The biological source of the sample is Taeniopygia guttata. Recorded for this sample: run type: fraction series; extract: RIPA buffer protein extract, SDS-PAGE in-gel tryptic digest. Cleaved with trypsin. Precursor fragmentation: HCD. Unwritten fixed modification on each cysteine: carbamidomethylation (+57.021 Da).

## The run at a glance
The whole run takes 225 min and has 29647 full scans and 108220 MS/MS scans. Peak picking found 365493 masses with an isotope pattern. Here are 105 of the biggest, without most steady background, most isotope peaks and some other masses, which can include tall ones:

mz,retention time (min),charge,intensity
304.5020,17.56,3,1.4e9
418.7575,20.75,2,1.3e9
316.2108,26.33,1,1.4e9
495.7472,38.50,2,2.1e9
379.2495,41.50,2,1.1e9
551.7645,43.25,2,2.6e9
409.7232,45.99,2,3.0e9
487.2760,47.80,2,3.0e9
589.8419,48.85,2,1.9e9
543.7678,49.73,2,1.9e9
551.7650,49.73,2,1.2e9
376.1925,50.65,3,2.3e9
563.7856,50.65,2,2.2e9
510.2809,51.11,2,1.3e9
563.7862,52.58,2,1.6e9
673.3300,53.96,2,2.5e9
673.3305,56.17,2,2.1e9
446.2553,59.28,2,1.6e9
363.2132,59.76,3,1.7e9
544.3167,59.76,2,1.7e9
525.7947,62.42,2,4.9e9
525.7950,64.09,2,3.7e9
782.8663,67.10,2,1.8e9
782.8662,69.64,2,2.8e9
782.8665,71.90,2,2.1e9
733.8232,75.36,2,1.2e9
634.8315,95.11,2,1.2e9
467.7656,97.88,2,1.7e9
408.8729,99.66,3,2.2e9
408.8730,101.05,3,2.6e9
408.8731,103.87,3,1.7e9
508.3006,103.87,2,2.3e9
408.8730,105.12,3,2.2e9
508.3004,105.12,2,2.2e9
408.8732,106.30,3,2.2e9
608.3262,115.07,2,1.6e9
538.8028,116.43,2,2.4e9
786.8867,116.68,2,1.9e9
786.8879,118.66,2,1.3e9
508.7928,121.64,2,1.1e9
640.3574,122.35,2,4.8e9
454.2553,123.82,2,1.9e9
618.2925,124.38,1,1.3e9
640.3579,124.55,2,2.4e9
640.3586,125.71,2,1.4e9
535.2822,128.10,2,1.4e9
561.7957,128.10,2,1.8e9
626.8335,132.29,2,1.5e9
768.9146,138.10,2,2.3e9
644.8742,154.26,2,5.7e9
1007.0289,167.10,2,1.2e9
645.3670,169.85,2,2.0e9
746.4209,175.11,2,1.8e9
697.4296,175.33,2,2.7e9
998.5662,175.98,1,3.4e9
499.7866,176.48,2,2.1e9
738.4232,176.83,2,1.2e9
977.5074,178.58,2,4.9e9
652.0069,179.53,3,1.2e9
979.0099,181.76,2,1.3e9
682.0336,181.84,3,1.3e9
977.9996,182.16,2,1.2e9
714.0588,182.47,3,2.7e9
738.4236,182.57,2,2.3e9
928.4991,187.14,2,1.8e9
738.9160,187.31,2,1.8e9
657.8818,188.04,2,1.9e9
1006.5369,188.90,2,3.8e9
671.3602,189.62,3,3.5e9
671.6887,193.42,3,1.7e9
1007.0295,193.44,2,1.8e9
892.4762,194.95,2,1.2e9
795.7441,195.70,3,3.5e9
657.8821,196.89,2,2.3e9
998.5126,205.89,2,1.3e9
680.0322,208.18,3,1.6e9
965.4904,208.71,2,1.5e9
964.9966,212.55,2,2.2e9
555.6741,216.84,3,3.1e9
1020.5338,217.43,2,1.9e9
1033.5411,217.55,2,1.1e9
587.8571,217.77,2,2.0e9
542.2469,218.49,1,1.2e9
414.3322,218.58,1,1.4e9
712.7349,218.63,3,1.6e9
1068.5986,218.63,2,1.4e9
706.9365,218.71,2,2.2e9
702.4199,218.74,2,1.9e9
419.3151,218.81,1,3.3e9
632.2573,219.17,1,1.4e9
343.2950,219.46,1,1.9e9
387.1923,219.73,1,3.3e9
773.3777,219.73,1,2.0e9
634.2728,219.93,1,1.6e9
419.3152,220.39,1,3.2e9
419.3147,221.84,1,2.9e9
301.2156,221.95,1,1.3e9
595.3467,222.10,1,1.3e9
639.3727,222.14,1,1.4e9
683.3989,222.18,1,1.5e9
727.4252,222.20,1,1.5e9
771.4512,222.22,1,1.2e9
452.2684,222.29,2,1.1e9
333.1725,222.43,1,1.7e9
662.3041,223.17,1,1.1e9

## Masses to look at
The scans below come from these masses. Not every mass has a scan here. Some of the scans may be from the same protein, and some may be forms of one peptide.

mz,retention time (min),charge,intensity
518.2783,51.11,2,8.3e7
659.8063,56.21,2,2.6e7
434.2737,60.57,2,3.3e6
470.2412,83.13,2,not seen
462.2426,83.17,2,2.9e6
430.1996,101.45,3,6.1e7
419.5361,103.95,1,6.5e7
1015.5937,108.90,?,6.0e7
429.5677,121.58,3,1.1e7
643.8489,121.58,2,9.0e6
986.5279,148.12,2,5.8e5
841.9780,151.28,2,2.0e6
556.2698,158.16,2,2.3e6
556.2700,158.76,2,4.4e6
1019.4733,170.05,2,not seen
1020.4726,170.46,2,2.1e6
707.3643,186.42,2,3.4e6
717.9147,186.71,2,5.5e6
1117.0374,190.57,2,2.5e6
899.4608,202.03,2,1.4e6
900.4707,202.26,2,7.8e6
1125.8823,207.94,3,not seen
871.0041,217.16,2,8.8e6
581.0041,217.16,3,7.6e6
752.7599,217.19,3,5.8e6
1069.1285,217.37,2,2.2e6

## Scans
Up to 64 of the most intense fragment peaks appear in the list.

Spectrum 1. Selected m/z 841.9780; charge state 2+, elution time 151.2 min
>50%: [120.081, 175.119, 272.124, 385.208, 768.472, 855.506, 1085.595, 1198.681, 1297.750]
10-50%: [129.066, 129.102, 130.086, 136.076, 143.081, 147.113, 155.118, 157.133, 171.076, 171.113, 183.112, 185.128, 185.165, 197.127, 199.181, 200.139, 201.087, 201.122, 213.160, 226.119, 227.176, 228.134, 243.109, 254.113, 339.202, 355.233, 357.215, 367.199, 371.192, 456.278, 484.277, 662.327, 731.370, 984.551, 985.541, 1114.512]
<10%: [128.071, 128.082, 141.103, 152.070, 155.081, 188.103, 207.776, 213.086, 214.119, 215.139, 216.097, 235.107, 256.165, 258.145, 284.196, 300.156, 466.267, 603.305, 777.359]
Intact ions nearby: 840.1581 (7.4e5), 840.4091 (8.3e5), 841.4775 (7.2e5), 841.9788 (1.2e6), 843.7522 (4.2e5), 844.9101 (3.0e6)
Fragment ions: 175.12 [y1]; 768.47 [y7]; 855.51 [y8]; 984.55 [y9]; 1085.60 [y10]; 1198.68 [y11]; 1297.75 [y12]; 201.09 [b2]; 272.12 [b3]; 385.21 [b4]; 484.28 [b5]; 254.11 [b3-H2O]; 367.20 [b4-H2O]; 466.27 [b5-H2O]; 357.22 [a4]; 143.08 [int. AA]; 157.13 [int. AI-CO]; 185.13 [int. AI]; 185.17 [int. IV-CO]; 197.13 [int. IT-H2O]; 213.16 [int. IV]; 215.14 [int. IT]; 256.17 [int. AAI]; 284.20 [int. AIV]; 355.23 [int. LQL]
Sequences that fit:
- EAAIVITESPAALQLR with an M+1 precursor (prob. 99%)
Source protein: Stomatin (STOM, H0Z8M8)

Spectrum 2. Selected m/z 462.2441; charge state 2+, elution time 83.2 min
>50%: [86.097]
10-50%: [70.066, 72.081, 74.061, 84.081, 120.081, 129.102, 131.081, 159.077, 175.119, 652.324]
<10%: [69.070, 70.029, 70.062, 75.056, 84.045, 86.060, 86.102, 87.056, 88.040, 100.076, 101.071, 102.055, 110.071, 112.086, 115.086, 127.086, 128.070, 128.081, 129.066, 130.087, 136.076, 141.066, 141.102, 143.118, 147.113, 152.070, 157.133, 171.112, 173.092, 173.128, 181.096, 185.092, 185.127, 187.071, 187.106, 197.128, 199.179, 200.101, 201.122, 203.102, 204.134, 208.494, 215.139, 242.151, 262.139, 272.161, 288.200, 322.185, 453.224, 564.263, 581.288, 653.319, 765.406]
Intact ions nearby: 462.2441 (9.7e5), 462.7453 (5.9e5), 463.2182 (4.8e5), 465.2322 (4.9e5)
Fragment ions: 175.12 [y1]; 322.19 [y2]; 453.22 [y3]; 581.29 [y4]; 652.32 [y5]; 765.41 [y6]; 159.08 [b2]; 272.16 [b3]; 564.26 [y4-NH3]; 141.07 [b2-H2O]; 131.08 [a2]; 157.13 [int. AL-CO]; 185.13 [int. AL]; 200.10 [int. AQ]; 84.05 [imm Q-NH3]; 86.10 [imm L/I]; 101.07 [imm Q]; 112.09 [imm R-NH3]; 120.08 [imm F]
Sequences that fit:
- SALAQMFR (prob. 99%)
Source protein: Intraflagellar transport protein 27 homolog (IFT27, A0A674HRZ3)

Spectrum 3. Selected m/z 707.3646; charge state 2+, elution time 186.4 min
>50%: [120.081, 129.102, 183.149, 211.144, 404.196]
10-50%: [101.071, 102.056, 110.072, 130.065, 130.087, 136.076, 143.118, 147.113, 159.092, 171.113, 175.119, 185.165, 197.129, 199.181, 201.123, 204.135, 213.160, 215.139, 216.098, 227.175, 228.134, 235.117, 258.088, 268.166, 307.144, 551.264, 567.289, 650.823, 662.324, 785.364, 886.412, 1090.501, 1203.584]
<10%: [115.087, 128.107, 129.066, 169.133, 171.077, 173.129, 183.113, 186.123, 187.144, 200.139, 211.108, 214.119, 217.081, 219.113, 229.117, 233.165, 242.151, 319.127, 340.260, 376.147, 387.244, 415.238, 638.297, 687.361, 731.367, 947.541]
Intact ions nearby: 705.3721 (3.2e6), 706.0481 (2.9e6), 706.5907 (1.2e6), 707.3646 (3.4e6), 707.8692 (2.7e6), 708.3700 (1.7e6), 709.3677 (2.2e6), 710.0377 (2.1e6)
Fragment ions: 147.11 [y1]; 307.14 [y2]; 404.20 [y3]; 551.26 [y4]; 638.30 [y5]; 785.36 [y6]; 886.41 [y7]; 1090.50 [y9]; 1203.58 [y10]; 650.82 [y11 2+]; 211.14 [b2]; 129.10 [y1-H2O]; 130.09 [y1-NH3]; 183.15 [a2]; 268.17 [int. PLG]; 120.08 [imm F]
Sequences that fit:
- LPLGFTFSFPCK (prob. 99%)
Source protein: hexokinase (LOC100226456, A0A674G7V1)

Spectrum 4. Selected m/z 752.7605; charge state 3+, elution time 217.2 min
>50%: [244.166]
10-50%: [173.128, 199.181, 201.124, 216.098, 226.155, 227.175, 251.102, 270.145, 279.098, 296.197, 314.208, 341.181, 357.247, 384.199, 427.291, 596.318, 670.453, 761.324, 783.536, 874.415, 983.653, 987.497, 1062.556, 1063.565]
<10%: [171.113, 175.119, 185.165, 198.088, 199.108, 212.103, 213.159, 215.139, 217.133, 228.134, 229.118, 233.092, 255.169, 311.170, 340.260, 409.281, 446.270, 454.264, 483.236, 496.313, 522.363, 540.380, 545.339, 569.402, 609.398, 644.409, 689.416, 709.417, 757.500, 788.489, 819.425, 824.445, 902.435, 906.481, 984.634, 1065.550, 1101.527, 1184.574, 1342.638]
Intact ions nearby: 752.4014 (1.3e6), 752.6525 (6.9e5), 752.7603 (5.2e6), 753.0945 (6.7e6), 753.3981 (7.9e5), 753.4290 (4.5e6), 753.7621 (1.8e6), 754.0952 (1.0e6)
Fragment ions: 244.17 [y2]; 357.25 [y3]; 569.40 [y5]; 670.45 [y6]; 783.54 [y7]; 983.65 [y9]; 279.10 [b2]; 761.32 [b6]; 874.42 [b7]; 987.50 [b8]; 1101.53 [b9]; 226.16 [y2-H2O]; 1184.57 [b10-H2O]; 1342.64 [b12-H2O]; 251.10 [a2]; 296.20 [int. SLL-H2O]; 314.21 [int. SLL]; 427.29 [int. LLTV]; 483.24 [int. PTHF]; 596.32 [int. PTHFI]
Sequences that fit:
- YDPTHFILNTASLLTVLIPK (prob. 99%)
Source protein: ORMDL sphingolipid biosynthesis regulator 1 (ORMDL1, A0A674HI99)

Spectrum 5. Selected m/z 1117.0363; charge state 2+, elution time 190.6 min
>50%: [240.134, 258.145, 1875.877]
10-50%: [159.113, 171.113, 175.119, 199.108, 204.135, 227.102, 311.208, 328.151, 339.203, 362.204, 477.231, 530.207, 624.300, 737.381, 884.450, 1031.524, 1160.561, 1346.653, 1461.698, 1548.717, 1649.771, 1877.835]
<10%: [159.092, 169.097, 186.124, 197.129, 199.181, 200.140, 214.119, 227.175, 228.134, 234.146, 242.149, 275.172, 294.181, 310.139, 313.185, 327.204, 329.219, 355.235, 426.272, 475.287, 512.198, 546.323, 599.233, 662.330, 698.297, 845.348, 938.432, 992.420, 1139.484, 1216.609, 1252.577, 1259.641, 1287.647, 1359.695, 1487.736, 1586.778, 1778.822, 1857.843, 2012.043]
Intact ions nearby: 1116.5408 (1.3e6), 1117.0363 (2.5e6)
Fragment ions: 204.14 [y2]; 275.17 [y3]; 362.20 [y4]; 477.23 [y5]; 624.30 [y6]; 737.38 [y7]; 884.45 [y8]; 1031.52 [y9]; 1160.56 [y10]; 1259.64 [y11]; 1346.65 [y12]; 1461.70 [y13]; 1548.72 [y14]; 1649.77 [y15]; 1778.82 [y16]; 1875.88 [y17]; 938.43 [y17 2+]; 171.11 [b2]; 258.15 [b3]; 186.12 [y2-H2O]; 1857.84 [y17-H2O]; 240.13 [b3-H2O]; 339.20 [b4-H2O]; 197.13 [int. VP]; 199.11 [int. PE-CO]; 227.10 [int. PE]; 310.14 [int. PET-H2O]; 328.15 [int. PET]; 530.21 [int. PETSD]
Sequences that fit:
- AVSVPETSDSVEFFIFDSAGK with an M+1 precursor (prob. 99%)
Source protein: Intraflagellar transport protein 27 homolog (IFT27, A0A674HRZ3)

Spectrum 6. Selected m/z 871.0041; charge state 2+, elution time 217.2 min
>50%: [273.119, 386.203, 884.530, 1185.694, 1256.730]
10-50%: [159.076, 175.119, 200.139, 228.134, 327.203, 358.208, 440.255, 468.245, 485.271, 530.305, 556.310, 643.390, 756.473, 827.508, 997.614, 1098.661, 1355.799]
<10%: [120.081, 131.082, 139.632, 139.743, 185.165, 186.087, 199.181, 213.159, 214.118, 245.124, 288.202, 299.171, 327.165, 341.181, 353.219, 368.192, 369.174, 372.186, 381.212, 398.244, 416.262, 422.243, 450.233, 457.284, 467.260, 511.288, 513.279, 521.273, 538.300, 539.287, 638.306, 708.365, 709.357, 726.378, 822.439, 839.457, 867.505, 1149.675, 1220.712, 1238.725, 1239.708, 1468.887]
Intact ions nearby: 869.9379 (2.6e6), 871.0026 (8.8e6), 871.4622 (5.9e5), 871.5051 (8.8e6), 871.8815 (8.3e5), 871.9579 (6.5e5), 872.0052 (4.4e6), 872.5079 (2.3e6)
Fragment ions: 175.12 [y1]; 288.20 [y2]; 416.26 [y3]; 530.31 [y4]; 643.39 [y5]; 756.47 [y6]; 827.51 [y7]; 884.53 [y8]; 997.61 [y9]; 1098.66 [y10]; 1185.69 [y11]; 1256.73 [y12]; 1355.80 [y13]; 1468.89 [y14]; 159.08 [b2]; 273.12 [b3]; 386.20 [b4]; 485.27 [b5]; 556.31 [b6]; 513.28 [y4-NH3]; 867.51 [y8-NH3]; 1238.73 [y12-H2O]; 1239.71 [y12-NH3]; 368.19 [b4-H2O]; 369.17 [b4-NH3]; 467.26 [b5-H2O]; 468.25 [b5-NH3]; 538.30 [b6-H2O]; 539.29 [b6-NH3]; 726.38 [b8-H2O]; 839.46 [b9-H2O]; 131.08 [a2]; 245.12 [a3]; 358.21 [a4]; 185.17 [int. LV-CO]; 186.09 [int. AN]; 200.14 [int. NL-CO]; 213.16 [int. LV]; 228.13 [int. NL]; 299.17 [int. ANL]; 327.20 [int. NLV]
Sequences that fit:
- SANLVASTLGAILNQLR (prob. 99%)
Source protein: hexokinase (LOC100226456, A0A674G7V1)

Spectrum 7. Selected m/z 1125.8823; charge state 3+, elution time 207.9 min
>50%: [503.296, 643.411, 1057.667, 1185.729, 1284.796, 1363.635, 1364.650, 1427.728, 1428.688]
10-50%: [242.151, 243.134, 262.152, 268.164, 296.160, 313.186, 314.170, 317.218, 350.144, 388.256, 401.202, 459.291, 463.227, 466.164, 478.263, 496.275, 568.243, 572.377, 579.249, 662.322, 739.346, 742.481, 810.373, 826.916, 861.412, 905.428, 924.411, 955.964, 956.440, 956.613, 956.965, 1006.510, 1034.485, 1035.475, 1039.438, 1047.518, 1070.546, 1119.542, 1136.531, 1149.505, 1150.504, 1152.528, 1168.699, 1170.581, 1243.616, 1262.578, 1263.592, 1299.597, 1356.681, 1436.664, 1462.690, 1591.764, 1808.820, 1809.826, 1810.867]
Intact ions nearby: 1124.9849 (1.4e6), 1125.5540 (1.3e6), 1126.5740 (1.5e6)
Fragment ions: 317.22 [y3]; 503.30 [y4]; 905.43 [y8]; 1034.49 [y9]; 1149.51 [y10]; 1262.58 [y11]; 1363.64 [y12]; 1462.69 [y13]; 861.41 [y15 2+]; 1808.82 [y16]; 401.20 [b4]; 1243.62 [b11]; 1356.68 [b12]; 1427.73 [b13]; 955.96 [b17 2+]; 1263.59 [y22-H2O 2+]; 1364.65 [y24-H2O 2+]; 496.28 [b5-H2O]; 1047.52 [b19-NH3 2+]; 296.16 [int. LAE-H2O]; 314.17 [int. LAE]; 1150.50 [y10 isotope]; 1809.83 [y16 isotope]
Sequences that fit:
- SLAEILSDREEIAHSMQVTLDEATDDWGIK with an M+3 precursor (prob. 85%)
- another sequence or form (prob. 15%)
Source protein: Stomatin (STOM, H0Z8M8)

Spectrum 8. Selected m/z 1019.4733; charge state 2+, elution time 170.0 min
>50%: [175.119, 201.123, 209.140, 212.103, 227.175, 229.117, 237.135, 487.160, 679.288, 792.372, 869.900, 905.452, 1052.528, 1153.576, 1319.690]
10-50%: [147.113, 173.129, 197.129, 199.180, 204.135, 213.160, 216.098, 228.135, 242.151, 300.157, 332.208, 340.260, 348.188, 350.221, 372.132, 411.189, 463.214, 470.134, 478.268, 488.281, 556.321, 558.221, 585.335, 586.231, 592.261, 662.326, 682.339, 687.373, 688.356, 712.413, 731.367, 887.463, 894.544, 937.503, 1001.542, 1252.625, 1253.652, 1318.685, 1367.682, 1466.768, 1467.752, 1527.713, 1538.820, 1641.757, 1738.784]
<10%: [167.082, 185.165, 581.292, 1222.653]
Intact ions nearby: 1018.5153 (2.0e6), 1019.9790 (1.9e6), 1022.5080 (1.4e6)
Fragment ions: 147.11 [y1]; 204.14 [y2]; 348.19 [y4]; 463.21 [y5]; 592.26 [y6]; 679.29 [y7]; 792.37 [y8]; 905.45 [y9]; 1052.53 [y10]; 1153.58 [y11]; 1252.63 [y12]; 1367.68 [y13]; 1527.71 [y14]; 1641.76 [y15]; 1738.78 [y16]; 869.90 [y16 2+]; 229.12 [b2]; 300.16 [b3]; 887.46 [y9-H2O]; 201.12 [a2]; 199.18 [int. LL-CO]; 212.10 [int. PN]; 227.18 [int. LL]; 372.13 [int. PNC]; 487.16 [int. PNCD]; 586.23 [int. PNCDV]
Sequences that fit:
- DLAPNCDVTFLLSEDGSGK (prob. 99%)
Source protein: hexokinase (LOC100226456, A0A674G7V1)

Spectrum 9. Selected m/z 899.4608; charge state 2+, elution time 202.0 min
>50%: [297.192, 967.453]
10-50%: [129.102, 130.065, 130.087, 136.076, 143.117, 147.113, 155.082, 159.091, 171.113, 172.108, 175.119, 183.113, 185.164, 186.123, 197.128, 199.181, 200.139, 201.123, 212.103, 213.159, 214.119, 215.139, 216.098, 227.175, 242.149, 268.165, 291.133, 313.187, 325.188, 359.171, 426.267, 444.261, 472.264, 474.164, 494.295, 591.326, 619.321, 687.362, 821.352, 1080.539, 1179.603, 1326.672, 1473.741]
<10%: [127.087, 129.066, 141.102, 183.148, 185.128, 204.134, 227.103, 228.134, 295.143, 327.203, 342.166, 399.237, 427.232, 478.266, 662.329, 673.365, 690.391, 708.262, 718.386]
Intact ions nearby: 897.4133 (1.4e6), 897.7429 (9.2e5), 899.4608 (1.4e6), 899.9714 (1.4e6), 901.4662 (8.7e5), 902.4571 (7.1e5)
Fragment ions: 147.11 [y1]; 494.30 [y4]; 967.45 [y8]; 1080.54 [y9]; 1179.60 [y10]; 1326.67 [y11]; 1473.74 [y12]; 155.08 [b2]; 212.10 [b3]; 325.19 [b4]; 619.32 [b6]; 718.39 [b7]; 129.10 [y1-H2O]; 130.09 [y1-NH3]; 127.09 [a2]; 297.19 [a4]; 591.33 [a6]; 690.39 [a7]; 268.17 [int. PGL]; 474.16 [int. PCTD]; 708.26 [int. PCTDSF]
Sequences that fit:
- GPGLFFVLPCTDSFIK (prob. 90%)
Source protein: Stomatin (STOM, H0Z8M8)

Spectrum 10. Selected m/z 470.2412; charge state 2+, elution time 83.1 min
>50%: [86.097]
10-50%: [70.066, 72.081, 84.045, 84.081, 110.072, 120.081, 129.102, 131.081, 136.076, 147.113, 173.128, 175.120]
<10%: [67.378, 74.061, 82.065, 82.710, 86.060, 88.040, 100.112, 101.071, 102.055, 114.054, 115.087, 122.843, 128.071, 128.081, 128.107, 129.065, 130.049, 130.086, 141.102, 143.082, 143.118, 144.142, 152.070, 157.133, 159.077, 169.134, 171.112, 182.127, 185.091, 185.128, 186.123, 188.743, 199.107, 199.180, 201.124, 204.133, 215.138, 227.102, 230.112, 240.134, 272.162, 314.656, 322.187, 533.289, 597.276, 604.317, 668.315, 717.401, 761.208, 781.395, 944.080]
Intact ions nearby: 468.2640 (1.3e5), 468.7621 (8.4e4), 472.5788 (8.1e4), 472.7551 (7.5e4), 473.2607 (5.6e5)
Compared with scan 2, the neutral mass is about 15.99 Da heavier. The peaks in common include scan 2's b2, b3, y1 and y2. Moved by the same mass: scan 2's y4 to 597.28, y5 to 668.32, y6 to 781.40.
Fragment ions: 175.12 [y1]; 322.19 [y2]; 597.28 [y4]; 668.32 [y5]; 781.40 [y6]; 159.08 [b2]; 272.16 [b3]; 604.32 [y5-CH4SO]; 717.40 [y6-CH4SO]; 131.08 [a2]; 84.05 [imm Q-NH3]; 86.10 [imm L/I]; 101.07 [imm Q]; 120.08 [imm F]
Sequences that fit:
- SALAQM(ox)FR (prob. 98%)
Source protein: Intraflagellar transport protein 27 homolog (IFT27, A0A674HRZ3)

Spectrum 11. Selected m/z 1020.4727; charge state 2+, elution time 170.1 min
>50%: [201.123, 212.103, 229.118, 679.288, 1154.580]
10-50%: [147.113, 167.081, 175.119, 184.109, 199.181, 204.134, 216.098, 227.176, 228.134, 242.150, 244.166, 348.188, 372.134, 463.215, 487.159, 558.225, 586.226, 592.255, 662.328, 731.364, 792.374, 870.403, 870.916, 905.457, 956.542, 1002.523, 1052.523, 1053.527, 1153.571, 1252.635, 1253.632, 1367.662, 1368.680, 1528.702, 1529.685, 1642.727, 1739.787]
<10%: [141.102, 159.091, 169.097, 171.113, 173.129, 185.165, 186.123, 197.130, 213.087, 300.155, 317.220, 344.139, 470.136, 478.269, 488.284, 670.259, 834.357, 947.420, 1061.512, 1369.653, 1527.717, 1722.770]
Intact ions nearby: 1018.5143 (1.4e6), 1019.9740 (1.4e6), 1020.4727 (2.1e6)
Fragment ions: 147.11 [y1]; 204.13 [y2]; 348.19 [y4]; 463.22 [y5]; 592.26 [y6]; 679.29 [y7]; 792.37 [y8]; 905.46 [y9]; 1052.52 [y10]; 1153.57 [y11]; 1252.64 [y12]; 1367.66 [y13]; 1527.72 [y14]; 1642.73 [y15]; 1739.79 [y16]; 870.40 [y16 2+]; 229.12 [b2]; 300.16 [b3]; 186.12 [y2-H2O]; 1722.77 [y16-NH3]; 201.12 [a2]; 141.10 [int. AP-CO]; 169.10 [int. AP]; 199.18 [int. LL-CO]; 213.09 [int. PN(deam)]; 227.18 [int. LL]; 1053.53 [y10 isotope]; 1154.58 [y11 isotope]; 1253.63 [y12 isotope]
Sequences that fit:
- DLAPN(deam)CDVTFLLSEDGSGK with an M+1 precursor (prob. 90%)
Source protein: hexokinase (LOC100226456, A0A674G7V1)

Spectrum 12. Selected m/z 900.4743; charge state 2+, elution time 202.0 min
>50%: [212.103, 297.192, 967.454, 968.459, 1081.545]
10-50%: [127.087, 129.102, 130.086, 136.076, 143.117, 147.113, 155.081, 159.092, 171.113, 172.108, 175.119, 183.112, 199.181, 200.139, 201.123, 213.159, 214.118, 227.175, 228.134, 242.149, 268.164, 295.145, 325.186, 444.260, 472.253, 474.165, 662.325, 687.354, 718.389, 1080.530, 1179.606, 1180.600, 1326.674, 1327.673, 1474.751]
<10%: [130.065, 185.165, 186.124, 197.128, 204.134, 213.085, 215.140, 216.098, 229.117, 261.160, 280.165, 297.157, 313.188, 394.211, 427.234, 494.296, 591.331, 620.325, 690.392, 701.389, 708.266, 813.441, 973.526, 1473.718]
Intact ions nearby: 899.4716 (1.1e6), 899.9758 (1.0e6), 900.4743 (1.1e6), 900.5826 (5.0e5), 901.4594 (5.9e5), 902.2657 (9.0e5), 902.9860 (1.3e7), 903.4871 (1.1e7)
Fragment ions: 147.11 [y1]; 494.30 [y4]; 967.45 [y8]; 1080.53 [y9]; 1179.61 [y10]; 1326.67 [y11]; 155.08 [b2]; 212.10 [b3]; 325.19 [b4]; 472.25 [b5]; 718.39 [b7]; 129.10 [y1-H2O]; 130.09 [y1-NH3]; 127.09 [a2]; 297.19 [a4]; 444.26 [a5]; 690.39 [a7]; 268.16 [int. PGL]; 394.21 [int. FFV]; 474.17 [int. PCTD]; 708.27 [int. PCTDSF]; 968.46 [y8 isotope]; 1180.60 [y10 isotope]; 1327.67 [y11 isotope]
Sequences that fit:
- GPGLFFVLPCTDSFIK with an M+2 precursor (prob. 99%)
Source protein: Stomatin (STOM, H0Z8M8)

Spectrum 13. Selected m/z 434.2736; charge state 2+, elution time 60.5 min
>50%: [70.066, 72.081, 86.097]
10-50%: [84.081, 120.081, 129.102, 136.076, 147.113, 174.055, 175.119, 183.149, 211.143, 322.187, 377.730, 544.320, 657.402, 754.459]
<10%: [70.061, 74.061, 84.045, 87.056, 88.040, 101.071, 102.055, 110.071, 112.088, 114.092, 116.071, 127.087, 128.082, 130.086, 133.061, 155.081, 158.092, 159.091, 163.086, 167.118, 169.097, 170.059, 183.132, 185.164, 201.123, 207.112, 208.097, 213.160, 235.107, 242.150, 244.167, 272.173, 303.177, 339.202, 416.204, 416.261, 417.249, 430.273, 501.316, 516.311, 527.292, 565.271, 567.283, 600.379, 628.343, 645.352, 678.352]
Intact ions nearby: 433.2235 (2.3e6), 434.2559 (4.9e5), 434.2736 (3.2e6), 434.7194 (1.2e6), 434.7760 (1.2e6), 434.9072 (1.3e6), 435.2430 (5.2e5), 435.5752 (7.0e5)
Fragment ions: 175.12 [y1]; 303.18 [y2]; 416.26 [y3]; 544.32 [y4]; 657.40 [y5]; 754.46 [y6]; 377.73 [y6 2+]; 211.14 [b2]; 158.09 [y1-NH3]; 527.29 [y4-NH3]; 183.15 [a2]; 242.15 [int. IQ]; 339.20 [int. PIQ]; 70.07 [imm P]; 84.05 [imm Q-NH3]; 86.10 [imm L/I]; 101.07 [imm Q]; 112.09 [imm R-NH3]
Sequences that fit:
- LPIQLQR (prob. 98%)
Source protein: Stomatin (STOM, H0Z8M8)

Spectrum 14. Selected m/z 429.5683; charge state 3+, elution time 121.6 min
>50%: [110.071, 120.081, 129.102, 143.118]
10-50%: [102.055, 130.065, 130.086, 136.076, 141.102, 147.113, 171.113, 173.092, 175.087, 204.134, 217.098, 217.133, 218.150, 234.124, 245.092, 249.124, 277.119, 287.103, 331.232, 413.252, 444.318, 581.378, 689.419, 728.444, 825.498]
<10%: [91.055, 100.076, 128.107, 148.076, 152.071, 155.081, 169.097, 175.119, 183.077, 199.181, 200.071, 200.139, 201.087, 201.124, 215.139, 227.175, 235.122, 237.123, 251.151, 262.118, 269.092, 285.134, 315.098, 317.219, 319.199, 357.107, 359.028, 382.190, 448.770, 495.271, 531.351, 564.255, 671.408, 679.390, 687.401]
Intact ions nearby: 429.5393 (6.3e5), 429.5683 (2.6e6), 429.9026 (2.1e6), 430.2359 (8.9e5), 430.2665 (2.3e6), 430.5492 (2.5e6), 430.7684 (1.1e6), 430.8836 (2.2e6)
Fragment ions: 147.11 [y1]; 218.15 [y2]; 331.23 [y3]; 444.32 [y4]; 581.38 [y5]; 728.44 [y6]; 825.50 [y7]; 413.25 [y7 2+]; 448.77 [y8 2+]; 262.12 [b2]; 129.10 [y1-H2O]; 130.09 [y1-NH3]; 200.14 [y2-H2O]; 201.12 [y2-NH3]; 245.09 [b2-NH3]; 234.12 [a2]; 141.10 [int. AP-CO]; 169.10 [int. AP]; 173.09 [int. EA-CO]; 183.08 [int. EA-H2O]; 199.18 [int. IL-CO]; 201.09 [int. EA]; 227.18 [int. IL]; 249.12 [int. FE-CO]; 251.15 [int. HI]; 277.12 [int. FE]; 285.13 [int. FH]; 382.19 [int. PFH]; 495.27 [int. PFHI]; 679.39 [int. PFHILA]; 102.06 [imm E]; 110.07 [imm H]; 120.08 [imm F]
Sequences that fit:
- NFEAPFHILAK (prob. 99%)
Source protein: Intraflagellar transport protein 27 homolog (IFT27, A0A674HRZ3)

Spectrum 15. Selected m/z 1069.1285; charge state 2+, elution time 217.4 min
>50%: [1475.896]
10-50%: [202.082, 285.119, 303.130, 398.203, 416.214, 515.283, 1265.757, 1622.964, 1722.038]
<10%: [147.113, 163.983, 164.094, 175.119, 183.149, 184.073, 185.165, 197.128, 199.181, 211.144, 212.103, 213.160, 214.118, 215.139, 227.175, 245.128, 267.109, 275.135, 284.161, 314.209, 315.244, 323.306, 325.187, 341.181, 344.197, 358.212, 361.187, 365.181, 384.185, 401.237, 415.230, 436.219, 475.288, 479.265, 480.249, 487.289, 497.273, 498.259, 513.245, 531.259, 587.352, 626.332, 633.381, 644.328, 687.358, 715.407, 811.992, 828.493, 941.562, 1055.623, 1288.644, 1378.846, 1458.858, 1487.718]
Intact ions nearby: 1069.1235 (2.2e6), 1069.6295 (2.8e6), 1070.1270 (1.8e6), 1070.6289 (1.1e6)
Fragment ions: 175.12 [y1]; 587.35 [y5]; 715.41 [y6]; 828.49 [y7]; 1055.62 [y9]; 1265.76 [y11]; 633.38 [y11 2+]; 1378.85 [y12]; 1475.90 [y13]; 1622.96 [y14]; 811.99 [y14 2+]; 1722.04 [y15]; 202.08 [b2]; 303.13 [b3]; 416.21 [b4]; 515.28 [b5]; 1458.86 [y13-NH3]; 184.07 [b2-H2O]; 285.12 [b3-H2O]; 398.20 [b4-H2O]; 497.27 [b5-H2O]; 498.26 [b5-NH3]; 275.14 [a3]; 487.29 [a5]; 183.15 [int. PL-CO]; 185.17 [int. IV-CO]; 197.13 [int. TI-H2O]; 199.18 [int. IL-CO]; 211.14 [int. PL]; 213.16 [int. IV]; 215.14 [int. TI]; 227.18 [int. IL]; 245.13 [int. FP]; 314.21 [int. TIV]; 325.19 [int. PIN]; 344.20 [int. VFP]; 358.21 [int. FPL]; 401.24 [int. STIV]
Sequences that fit:
- NSTIVFPLPINILQGLLER (prob. 99%)
Source protein: Stomatin (STOM, H0Z8M8)

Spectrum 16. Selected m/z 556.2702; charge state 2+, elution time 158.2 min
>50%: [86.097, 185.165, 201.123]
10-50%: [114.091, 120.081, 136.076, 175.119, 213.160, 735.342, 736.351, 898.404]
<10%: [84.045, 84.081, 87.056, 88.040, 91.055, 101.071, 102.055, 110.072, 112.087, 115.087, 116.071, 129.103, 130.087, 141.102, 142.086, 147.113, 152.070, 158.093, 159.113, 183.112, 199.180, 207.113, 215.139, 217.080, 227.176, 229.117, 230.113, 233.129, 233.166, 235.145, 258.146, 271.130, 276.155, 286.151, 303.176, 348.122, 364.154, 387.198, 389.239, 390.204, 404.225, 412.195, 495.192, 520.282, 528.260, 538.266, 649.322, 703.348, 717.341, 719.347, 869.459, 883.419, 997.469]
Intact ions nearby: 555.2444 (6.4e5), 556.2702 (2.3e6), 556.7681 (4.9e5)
Fragment ions: 147.11 [y1]; 276.16 [y2]; 389.24 [y3]; 520.28 [y4]; 649.32 [y5]; 736.35 [y6]; 883.42 [y7]; 229.12 [b2]; 129.10 [y1-H2O]; 130.09 [y1-NH3]; 258.15 [y2-H2O]; 88.04 [a1]; 201.12 [a2]; 217.08 [int. SE]; 348.12 [int. SEM]; 495.19 [int. FSEM]; 84.05 [imm E-H2O]; 84.08 [imm K-NH3]; 86.10 [imm L/I]; 102.06 [imm E]; 120.08 [imm F]
Sequences that fit:
- DLFSEMLEK (prob. 99%)
Source protein: Intraflagellar transport protein 27 homolog (IFT27, A0A674HRZ3)

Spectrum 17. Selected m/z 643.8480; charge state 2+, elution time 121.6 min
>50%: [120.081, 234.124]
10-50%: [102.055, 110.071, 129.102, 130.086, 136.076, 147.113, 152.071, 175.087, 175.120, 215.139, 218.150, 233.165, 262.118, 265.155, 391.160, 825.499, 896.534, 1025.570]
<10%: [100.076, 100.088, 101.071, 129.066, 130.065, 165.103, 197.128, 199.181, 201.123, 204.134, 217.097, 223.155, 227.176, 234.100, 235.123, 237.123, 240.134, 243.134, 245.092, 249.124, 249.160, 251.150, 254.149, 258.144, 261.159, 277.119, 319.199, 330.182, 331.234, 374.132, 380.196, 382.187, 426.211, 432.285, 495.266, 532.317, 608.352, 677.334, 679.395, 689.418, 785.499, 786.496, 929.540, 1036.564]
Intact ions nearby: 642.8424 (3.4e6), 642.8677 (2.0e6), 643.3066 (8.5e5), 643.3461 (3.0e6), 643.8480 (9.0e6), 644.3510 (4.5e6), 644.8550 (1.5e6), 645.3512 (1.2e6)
Same neutral mass as scan 14, in a different charge state and at about the same time. Shared peaks include that scan's b2, y1, y2, y3 and y7.
Fragment ions: 147.11 [y1]; 218.15 [y2]; 331.23 [y3]; 825.50 [y7]; 896.53 [y8]; 1025.57 [y9]; 262.12 [b2]; 391.16 [b3]; 129.10 [y1-H2O]; 130.09 [y1-NH3]; 201.12 [y2-NH3]; 245.09 [b2-NH3]; 374.13 [b3-NH3]; 234.12 [a2]; 199.18 [int. IL-CO]; 223.16 [int. HI-CO]; 227.18 [int. IL]; 249.12 [int. FE-CO]; 251.15 [int. HI]; 277.12 [int. FE]; 382.19 [int. PFH]; 608.35 [int. PFHIL]; 679.40 [int. PFHILA]; 102.06 [imm E]; 110.07 [imm H]; 120.08 [imm F]
Sequences that fit:
- NFEAPFHILAK (prob. 99%)
Source protein: Intraflagellar transport protein 27 homolog (IFT27, A0A674HRZ3)

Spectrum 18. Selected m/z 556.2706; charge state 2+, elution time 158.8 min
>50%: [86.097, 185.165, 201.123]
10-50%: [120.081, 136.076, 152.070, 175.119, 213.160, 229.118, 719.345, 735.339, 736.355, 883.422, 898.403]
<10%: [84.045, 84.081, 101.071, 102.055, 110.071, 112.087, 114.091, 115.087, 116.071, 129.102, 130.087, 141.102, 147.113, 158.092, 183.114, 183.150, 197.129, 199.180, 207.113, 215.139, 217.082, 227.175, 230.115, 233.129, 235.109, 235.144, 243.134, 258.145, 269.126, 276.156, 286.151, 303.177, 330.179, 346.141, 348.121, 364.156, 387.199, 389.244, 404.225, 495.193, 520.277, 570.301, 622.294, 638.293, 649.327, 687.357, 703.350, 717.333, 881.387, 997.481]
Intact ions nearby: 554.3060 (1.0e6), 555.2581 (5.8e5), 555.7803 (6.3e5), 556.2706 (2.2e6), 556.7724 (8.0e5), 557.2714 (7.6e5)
The same precursor as scan 16. Shared peaks include scan 16's b2, y1, y2, y3, y4, y5, y6 and y7.
Fragment ions: 147.11 [y1]; 276.16 [y2]; 389.24 [y3]; 520.28 [y4]; 649.33 [y5]; 736.36 [y6]; 883.42 [y7]; 229.12 [b2]; 129.10 [y1-H2O]; 130.09 [y1-NH3]; 258.15 [y2-H2O]; 201.12 [a2]; 207.11 [int. FS-CO]; 215.14 [int. LE-CO]; 217.08 [int. SE]; 235.11 [int. FS]; 243.13 [int. LE]; 348.12 [int. SEM]; 495.19 [int. FSEM]; 84.05 [imm E-H2O]; 84.08 [imm K-NH3]; 86.10 [imm L/I]; 102.06 [imm E]; 120.08 [imm F]
Sequences that fit:
- DLFSEMLEK (prob. 99%)
Source protein: Intraflagellar transport protein 27 homolog (IFT27, A0A674HRZ3)

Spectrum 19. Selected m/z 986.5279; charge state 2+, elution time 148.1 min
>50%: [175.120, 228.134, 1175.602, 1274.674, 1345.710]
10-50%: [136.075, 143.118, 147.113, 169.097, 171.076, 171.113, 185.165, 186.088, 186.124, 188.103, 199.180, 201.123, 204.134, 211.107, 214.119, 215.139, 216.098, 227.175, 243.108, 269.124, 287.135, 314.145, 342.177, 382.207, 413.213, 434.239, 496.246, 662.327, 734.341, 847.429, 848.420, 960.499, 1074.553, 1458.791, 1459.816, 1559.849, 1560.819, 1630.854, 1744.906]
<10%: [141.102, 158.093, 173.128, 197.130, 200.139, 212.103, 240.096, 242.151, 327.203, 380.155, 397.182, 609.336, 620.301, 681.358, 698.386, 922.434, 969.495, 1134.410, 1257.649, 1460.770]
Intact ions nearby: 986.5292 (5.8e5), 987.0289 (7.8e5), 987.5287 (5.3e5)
Fragment ions: 175.12 [y1]; 434.24 [y4]; 620.30 [y6]; 734.34 [y7]; 847.43 [y8]; 960.50 [y9]; 1074.55 [y10]; 1175.60 [y11]; 1274.67 [y12]; 1345.71 [y13]; 1458.79 [y14]; 1559.85 [y15]; 1630.85 [y16]; 1744.91 [y17]; 228.13 [b2]; 342.18 [b3]; 413.21 [b4]; 698.39 [b7]; 158.09 [y1-NH3]; 1257.65 [y12-NH3]; 211.11 [b2-NH3]; 496.25 [b5-H2O]; 609.34 [b6-H2O]; 681.36 [b7-NH3]; 200.14 [a2]; 143.12 [int. AV-CO]; 171.11 [int. AV]; 173.13 [int. VT-CO]; 186.09 [int. NA]; 188.10 [int. TN-CO]; 197.13 [int. TL-H2O]; 199.18 [int. II-CO]; 201.12 [int. VT]; 215.14 [int. TL]; 216.10 [int. TN]; 227.18 [int. II]; 243.11 [int. QN]; 269.12 [int. NAT-H2O]; 287.14 [int. NAT]; 314.15 [int. QNA]
Sequences that fit:
- VQNATLAVTNIINADSATR (prob. 99%)
Source protein: Stomatin (STOM, H0Z8M8)

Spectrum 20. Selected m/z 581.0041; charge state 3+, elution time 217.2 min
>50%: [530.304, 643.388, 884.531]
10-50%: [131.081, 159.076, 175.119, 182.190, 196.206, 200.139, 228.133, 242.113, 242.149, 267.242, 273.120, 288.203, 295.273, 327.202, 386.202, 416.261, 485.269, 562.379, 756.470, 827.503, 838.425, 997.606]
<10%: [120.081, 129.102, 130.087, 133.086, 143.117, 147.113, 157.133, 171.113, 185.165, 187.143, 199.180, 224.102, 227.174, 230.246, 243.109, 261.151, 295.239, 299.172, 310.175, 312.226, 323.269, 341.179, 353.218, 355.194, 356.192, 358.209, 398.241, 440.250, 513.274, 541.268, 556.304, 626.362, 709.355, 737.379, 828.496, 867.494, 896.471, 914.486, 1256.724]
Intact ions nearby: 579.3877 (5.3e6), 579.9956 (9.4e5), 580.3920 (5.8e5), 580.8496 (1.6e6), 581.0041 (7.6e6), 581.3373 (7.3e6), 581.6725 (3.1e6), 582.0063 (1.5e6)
Same neutral mass as scan 6, in a different charge state and at about the same time. Recurring here: scan 6's y3, y4, y5, y6, y7, y8, y9 and y12.
Fragment ions: 175.12 [y1]; 288.20 [y2]; 416.26 [y3]; 530.30 [y4]; 643.39 [y5]; 756.47 [y6]; 827.50 [y7]; 884.53 [y8]; 997.61 [y9]; 1256.72 [y12]; 159.08 [b2]; 273.12 [b3]; 386.20 [b4]; 485.27 [b5]; 556.30 [b6]; 914.49 [b10]; 513.27 [y4-NH3]; 626.36 [y5-NH3]; 867.49 [y8-NH3]; 896.47 [b10-H2O]; 131.08 [a2]; 358.21 [a4]; 143.12 [int. VA-CO]; 171.11 [int. VA]; 199.18 [int. IL-CO]; 200.14 [int. NL-CO]; 227.17 [int. IL]; 228.13 [int. NL]; 242.15 [int. QL]; 243.11 [int. NQ]; 299.17 [int. ANL]; 327.20 [int. NLV]; 356.19 [int. LNQ]; 398.24 [int. ANLV]
Sequences that fit:
- SANLVASTLGAILNQLR (prob. 99%)
Source protein: hexokinase (LOC100226456, A0A674G7V1)

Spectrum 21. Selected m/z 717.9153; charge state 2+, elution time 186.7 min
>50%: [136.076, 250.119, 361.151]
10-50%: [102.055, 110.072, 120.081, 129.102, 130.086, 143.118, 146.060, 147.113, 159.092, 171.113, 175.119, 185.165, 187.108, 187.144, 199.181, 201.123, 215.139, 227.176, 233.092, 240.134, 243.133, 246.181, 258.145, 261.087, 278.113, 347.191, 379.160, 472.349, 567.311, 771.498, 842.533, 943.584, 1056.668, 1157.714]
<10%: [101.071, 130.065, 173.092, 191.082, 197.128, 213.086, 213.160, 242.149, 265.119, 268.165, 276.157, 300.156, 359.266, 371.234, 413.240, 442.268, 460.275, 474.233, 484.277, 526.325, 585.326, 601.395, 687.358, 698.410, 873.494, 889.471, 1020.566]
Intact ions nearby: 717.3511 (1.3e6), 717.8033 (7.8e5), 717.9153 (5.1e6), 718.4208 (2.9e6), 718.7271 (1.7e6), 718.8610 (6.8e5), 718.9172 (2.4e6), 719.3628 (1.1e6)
Fragment ions: 147.11 [y1]; 246.18 [y2]; 359.27 [y3]; 472.35 [y4]; 601.40 [y5]; 771.50 [y7]; 842.53 [y8]; 943.58 [y9]; 1056.67 [y10]; 1157.71 [y11]; 278.11 [b2]; 379.16 [b3]; 129.10 [y1-H2O]; 130.09 [y1-NH3]; 261.09 [b2-NH3]; 361.15 [b3-H2O]; 474.23 [b4-H2O]; 250.12 [a2]; 143.12 [int. GI-CO]; 171.11 [int. GI]; 173.09 [int. TA]; 185.17 [int. LV-CO]; 187.14 [int. TL-CO]; 197.13 [int. TL-H2O]; 199.18 [int. LL-CO]; 213.16 [int. LV]; 215.14 [int. TL]; 227.18 [int. LL]; 242.15 [int. AGI]; 243.13 [int. IE]; 265.12 [int. YT]; 300.16 [int. GIE]; 413.24 [int. GIEL]; 102.06 [imm E]; 136.08 [imm Y]
Sequences that fit:
- NYTLTAGIELLVK (prob. 99%)
Source protein: Intraflagellar transport protein 27 homolog (IFT27, A0A674HRZ3)

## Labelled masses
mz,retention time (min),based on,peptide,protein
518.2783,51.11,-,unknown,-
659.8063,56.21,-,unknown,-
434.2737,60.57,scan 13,LPIQLQR,STOM
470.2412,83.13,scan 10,SALAQM(ox)FR,IFT27
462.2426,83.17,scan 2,SALAQMFR,IFT27
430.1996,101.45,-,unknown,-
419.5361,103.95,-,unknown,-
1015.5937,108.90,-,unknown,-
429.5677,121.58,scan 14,NFEAPFHILAK,IFT27
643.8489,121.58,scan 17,NFEAPFHILAK,IFT27
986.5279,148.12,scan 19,VQNATLAVTNIINADSATR,STOM
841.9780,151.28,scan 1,EAAIVITESPAALQLR with an M+1 precursor,STOM
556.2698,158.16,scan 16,DLFSEMLEK,IFT27
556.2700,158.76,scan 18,DLFSEMLEK,IFT27
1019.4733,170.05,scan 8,DLAPNCDVTFLLSEDGSGK,hexokinase (A0A674G7V1)
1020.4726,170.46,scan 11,DLAPN(deam)CDVTFLLSEDGSGK with an M+1 precursor,hexokinase (A0A674G7V1)
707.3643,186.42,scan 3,LPLGFTFSFPCK,hexokinase (A0A674G7V1)
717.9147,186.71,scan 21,NYTLTAGIELLVK,IFT27
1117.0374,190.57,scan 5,AVSVPETSDSVEFFIFDSAGK with an M+1 precursor,IFT27
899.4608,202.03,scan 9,GPGLFFVLPCTDSFIK,STOM
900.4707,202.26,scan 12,GPGLFFVLPCTDSFIK with an M+2 precursor,STOM
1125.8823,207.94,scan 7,SLAEILSDREEIAHSMQVTLDEATDDWGIK with an M+3 precursor,STOM
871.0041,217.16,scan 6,SANLVASTLGAILNQLR,hexokinase (A0A674G7V1)
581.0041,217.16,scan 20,SANLVASTLGAILNQLR,hexokinase (A0A674G7V1)
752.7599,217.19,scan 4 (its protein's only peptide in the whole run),YDPTHFILNTASLLTVLIPK,ORMDL1 (rests on one peptide)
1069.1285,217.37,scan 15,NSTIVFPLPINILQGLLER,STOM

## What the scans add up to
- Scans 1, 7, 9, 12, 13, 15 and 19: 6 peptides of Stomatin (STOM, H0Z8M8). These scans cover residues 74-89, 122-140, 155-184, 195-201, 232-247 and 260-278 of its 317 residues.
- Scans 2, 5, 10, 14, 16, 17, 18 and 21: 5 peptides of Intraflagellar transport protein 27 homolog (IFT27, A0A674HRZ3). These scans cover residues 68-75, 84-126 and 208-218 of its 235 residues.
- Scans 3, 6, 8, 11 and 20: 3 peptides of hexokinase (LOC100226456, A0A674G7V1). These scans cover residues 392-408, 606-617 and 891-909 of its 927 residues.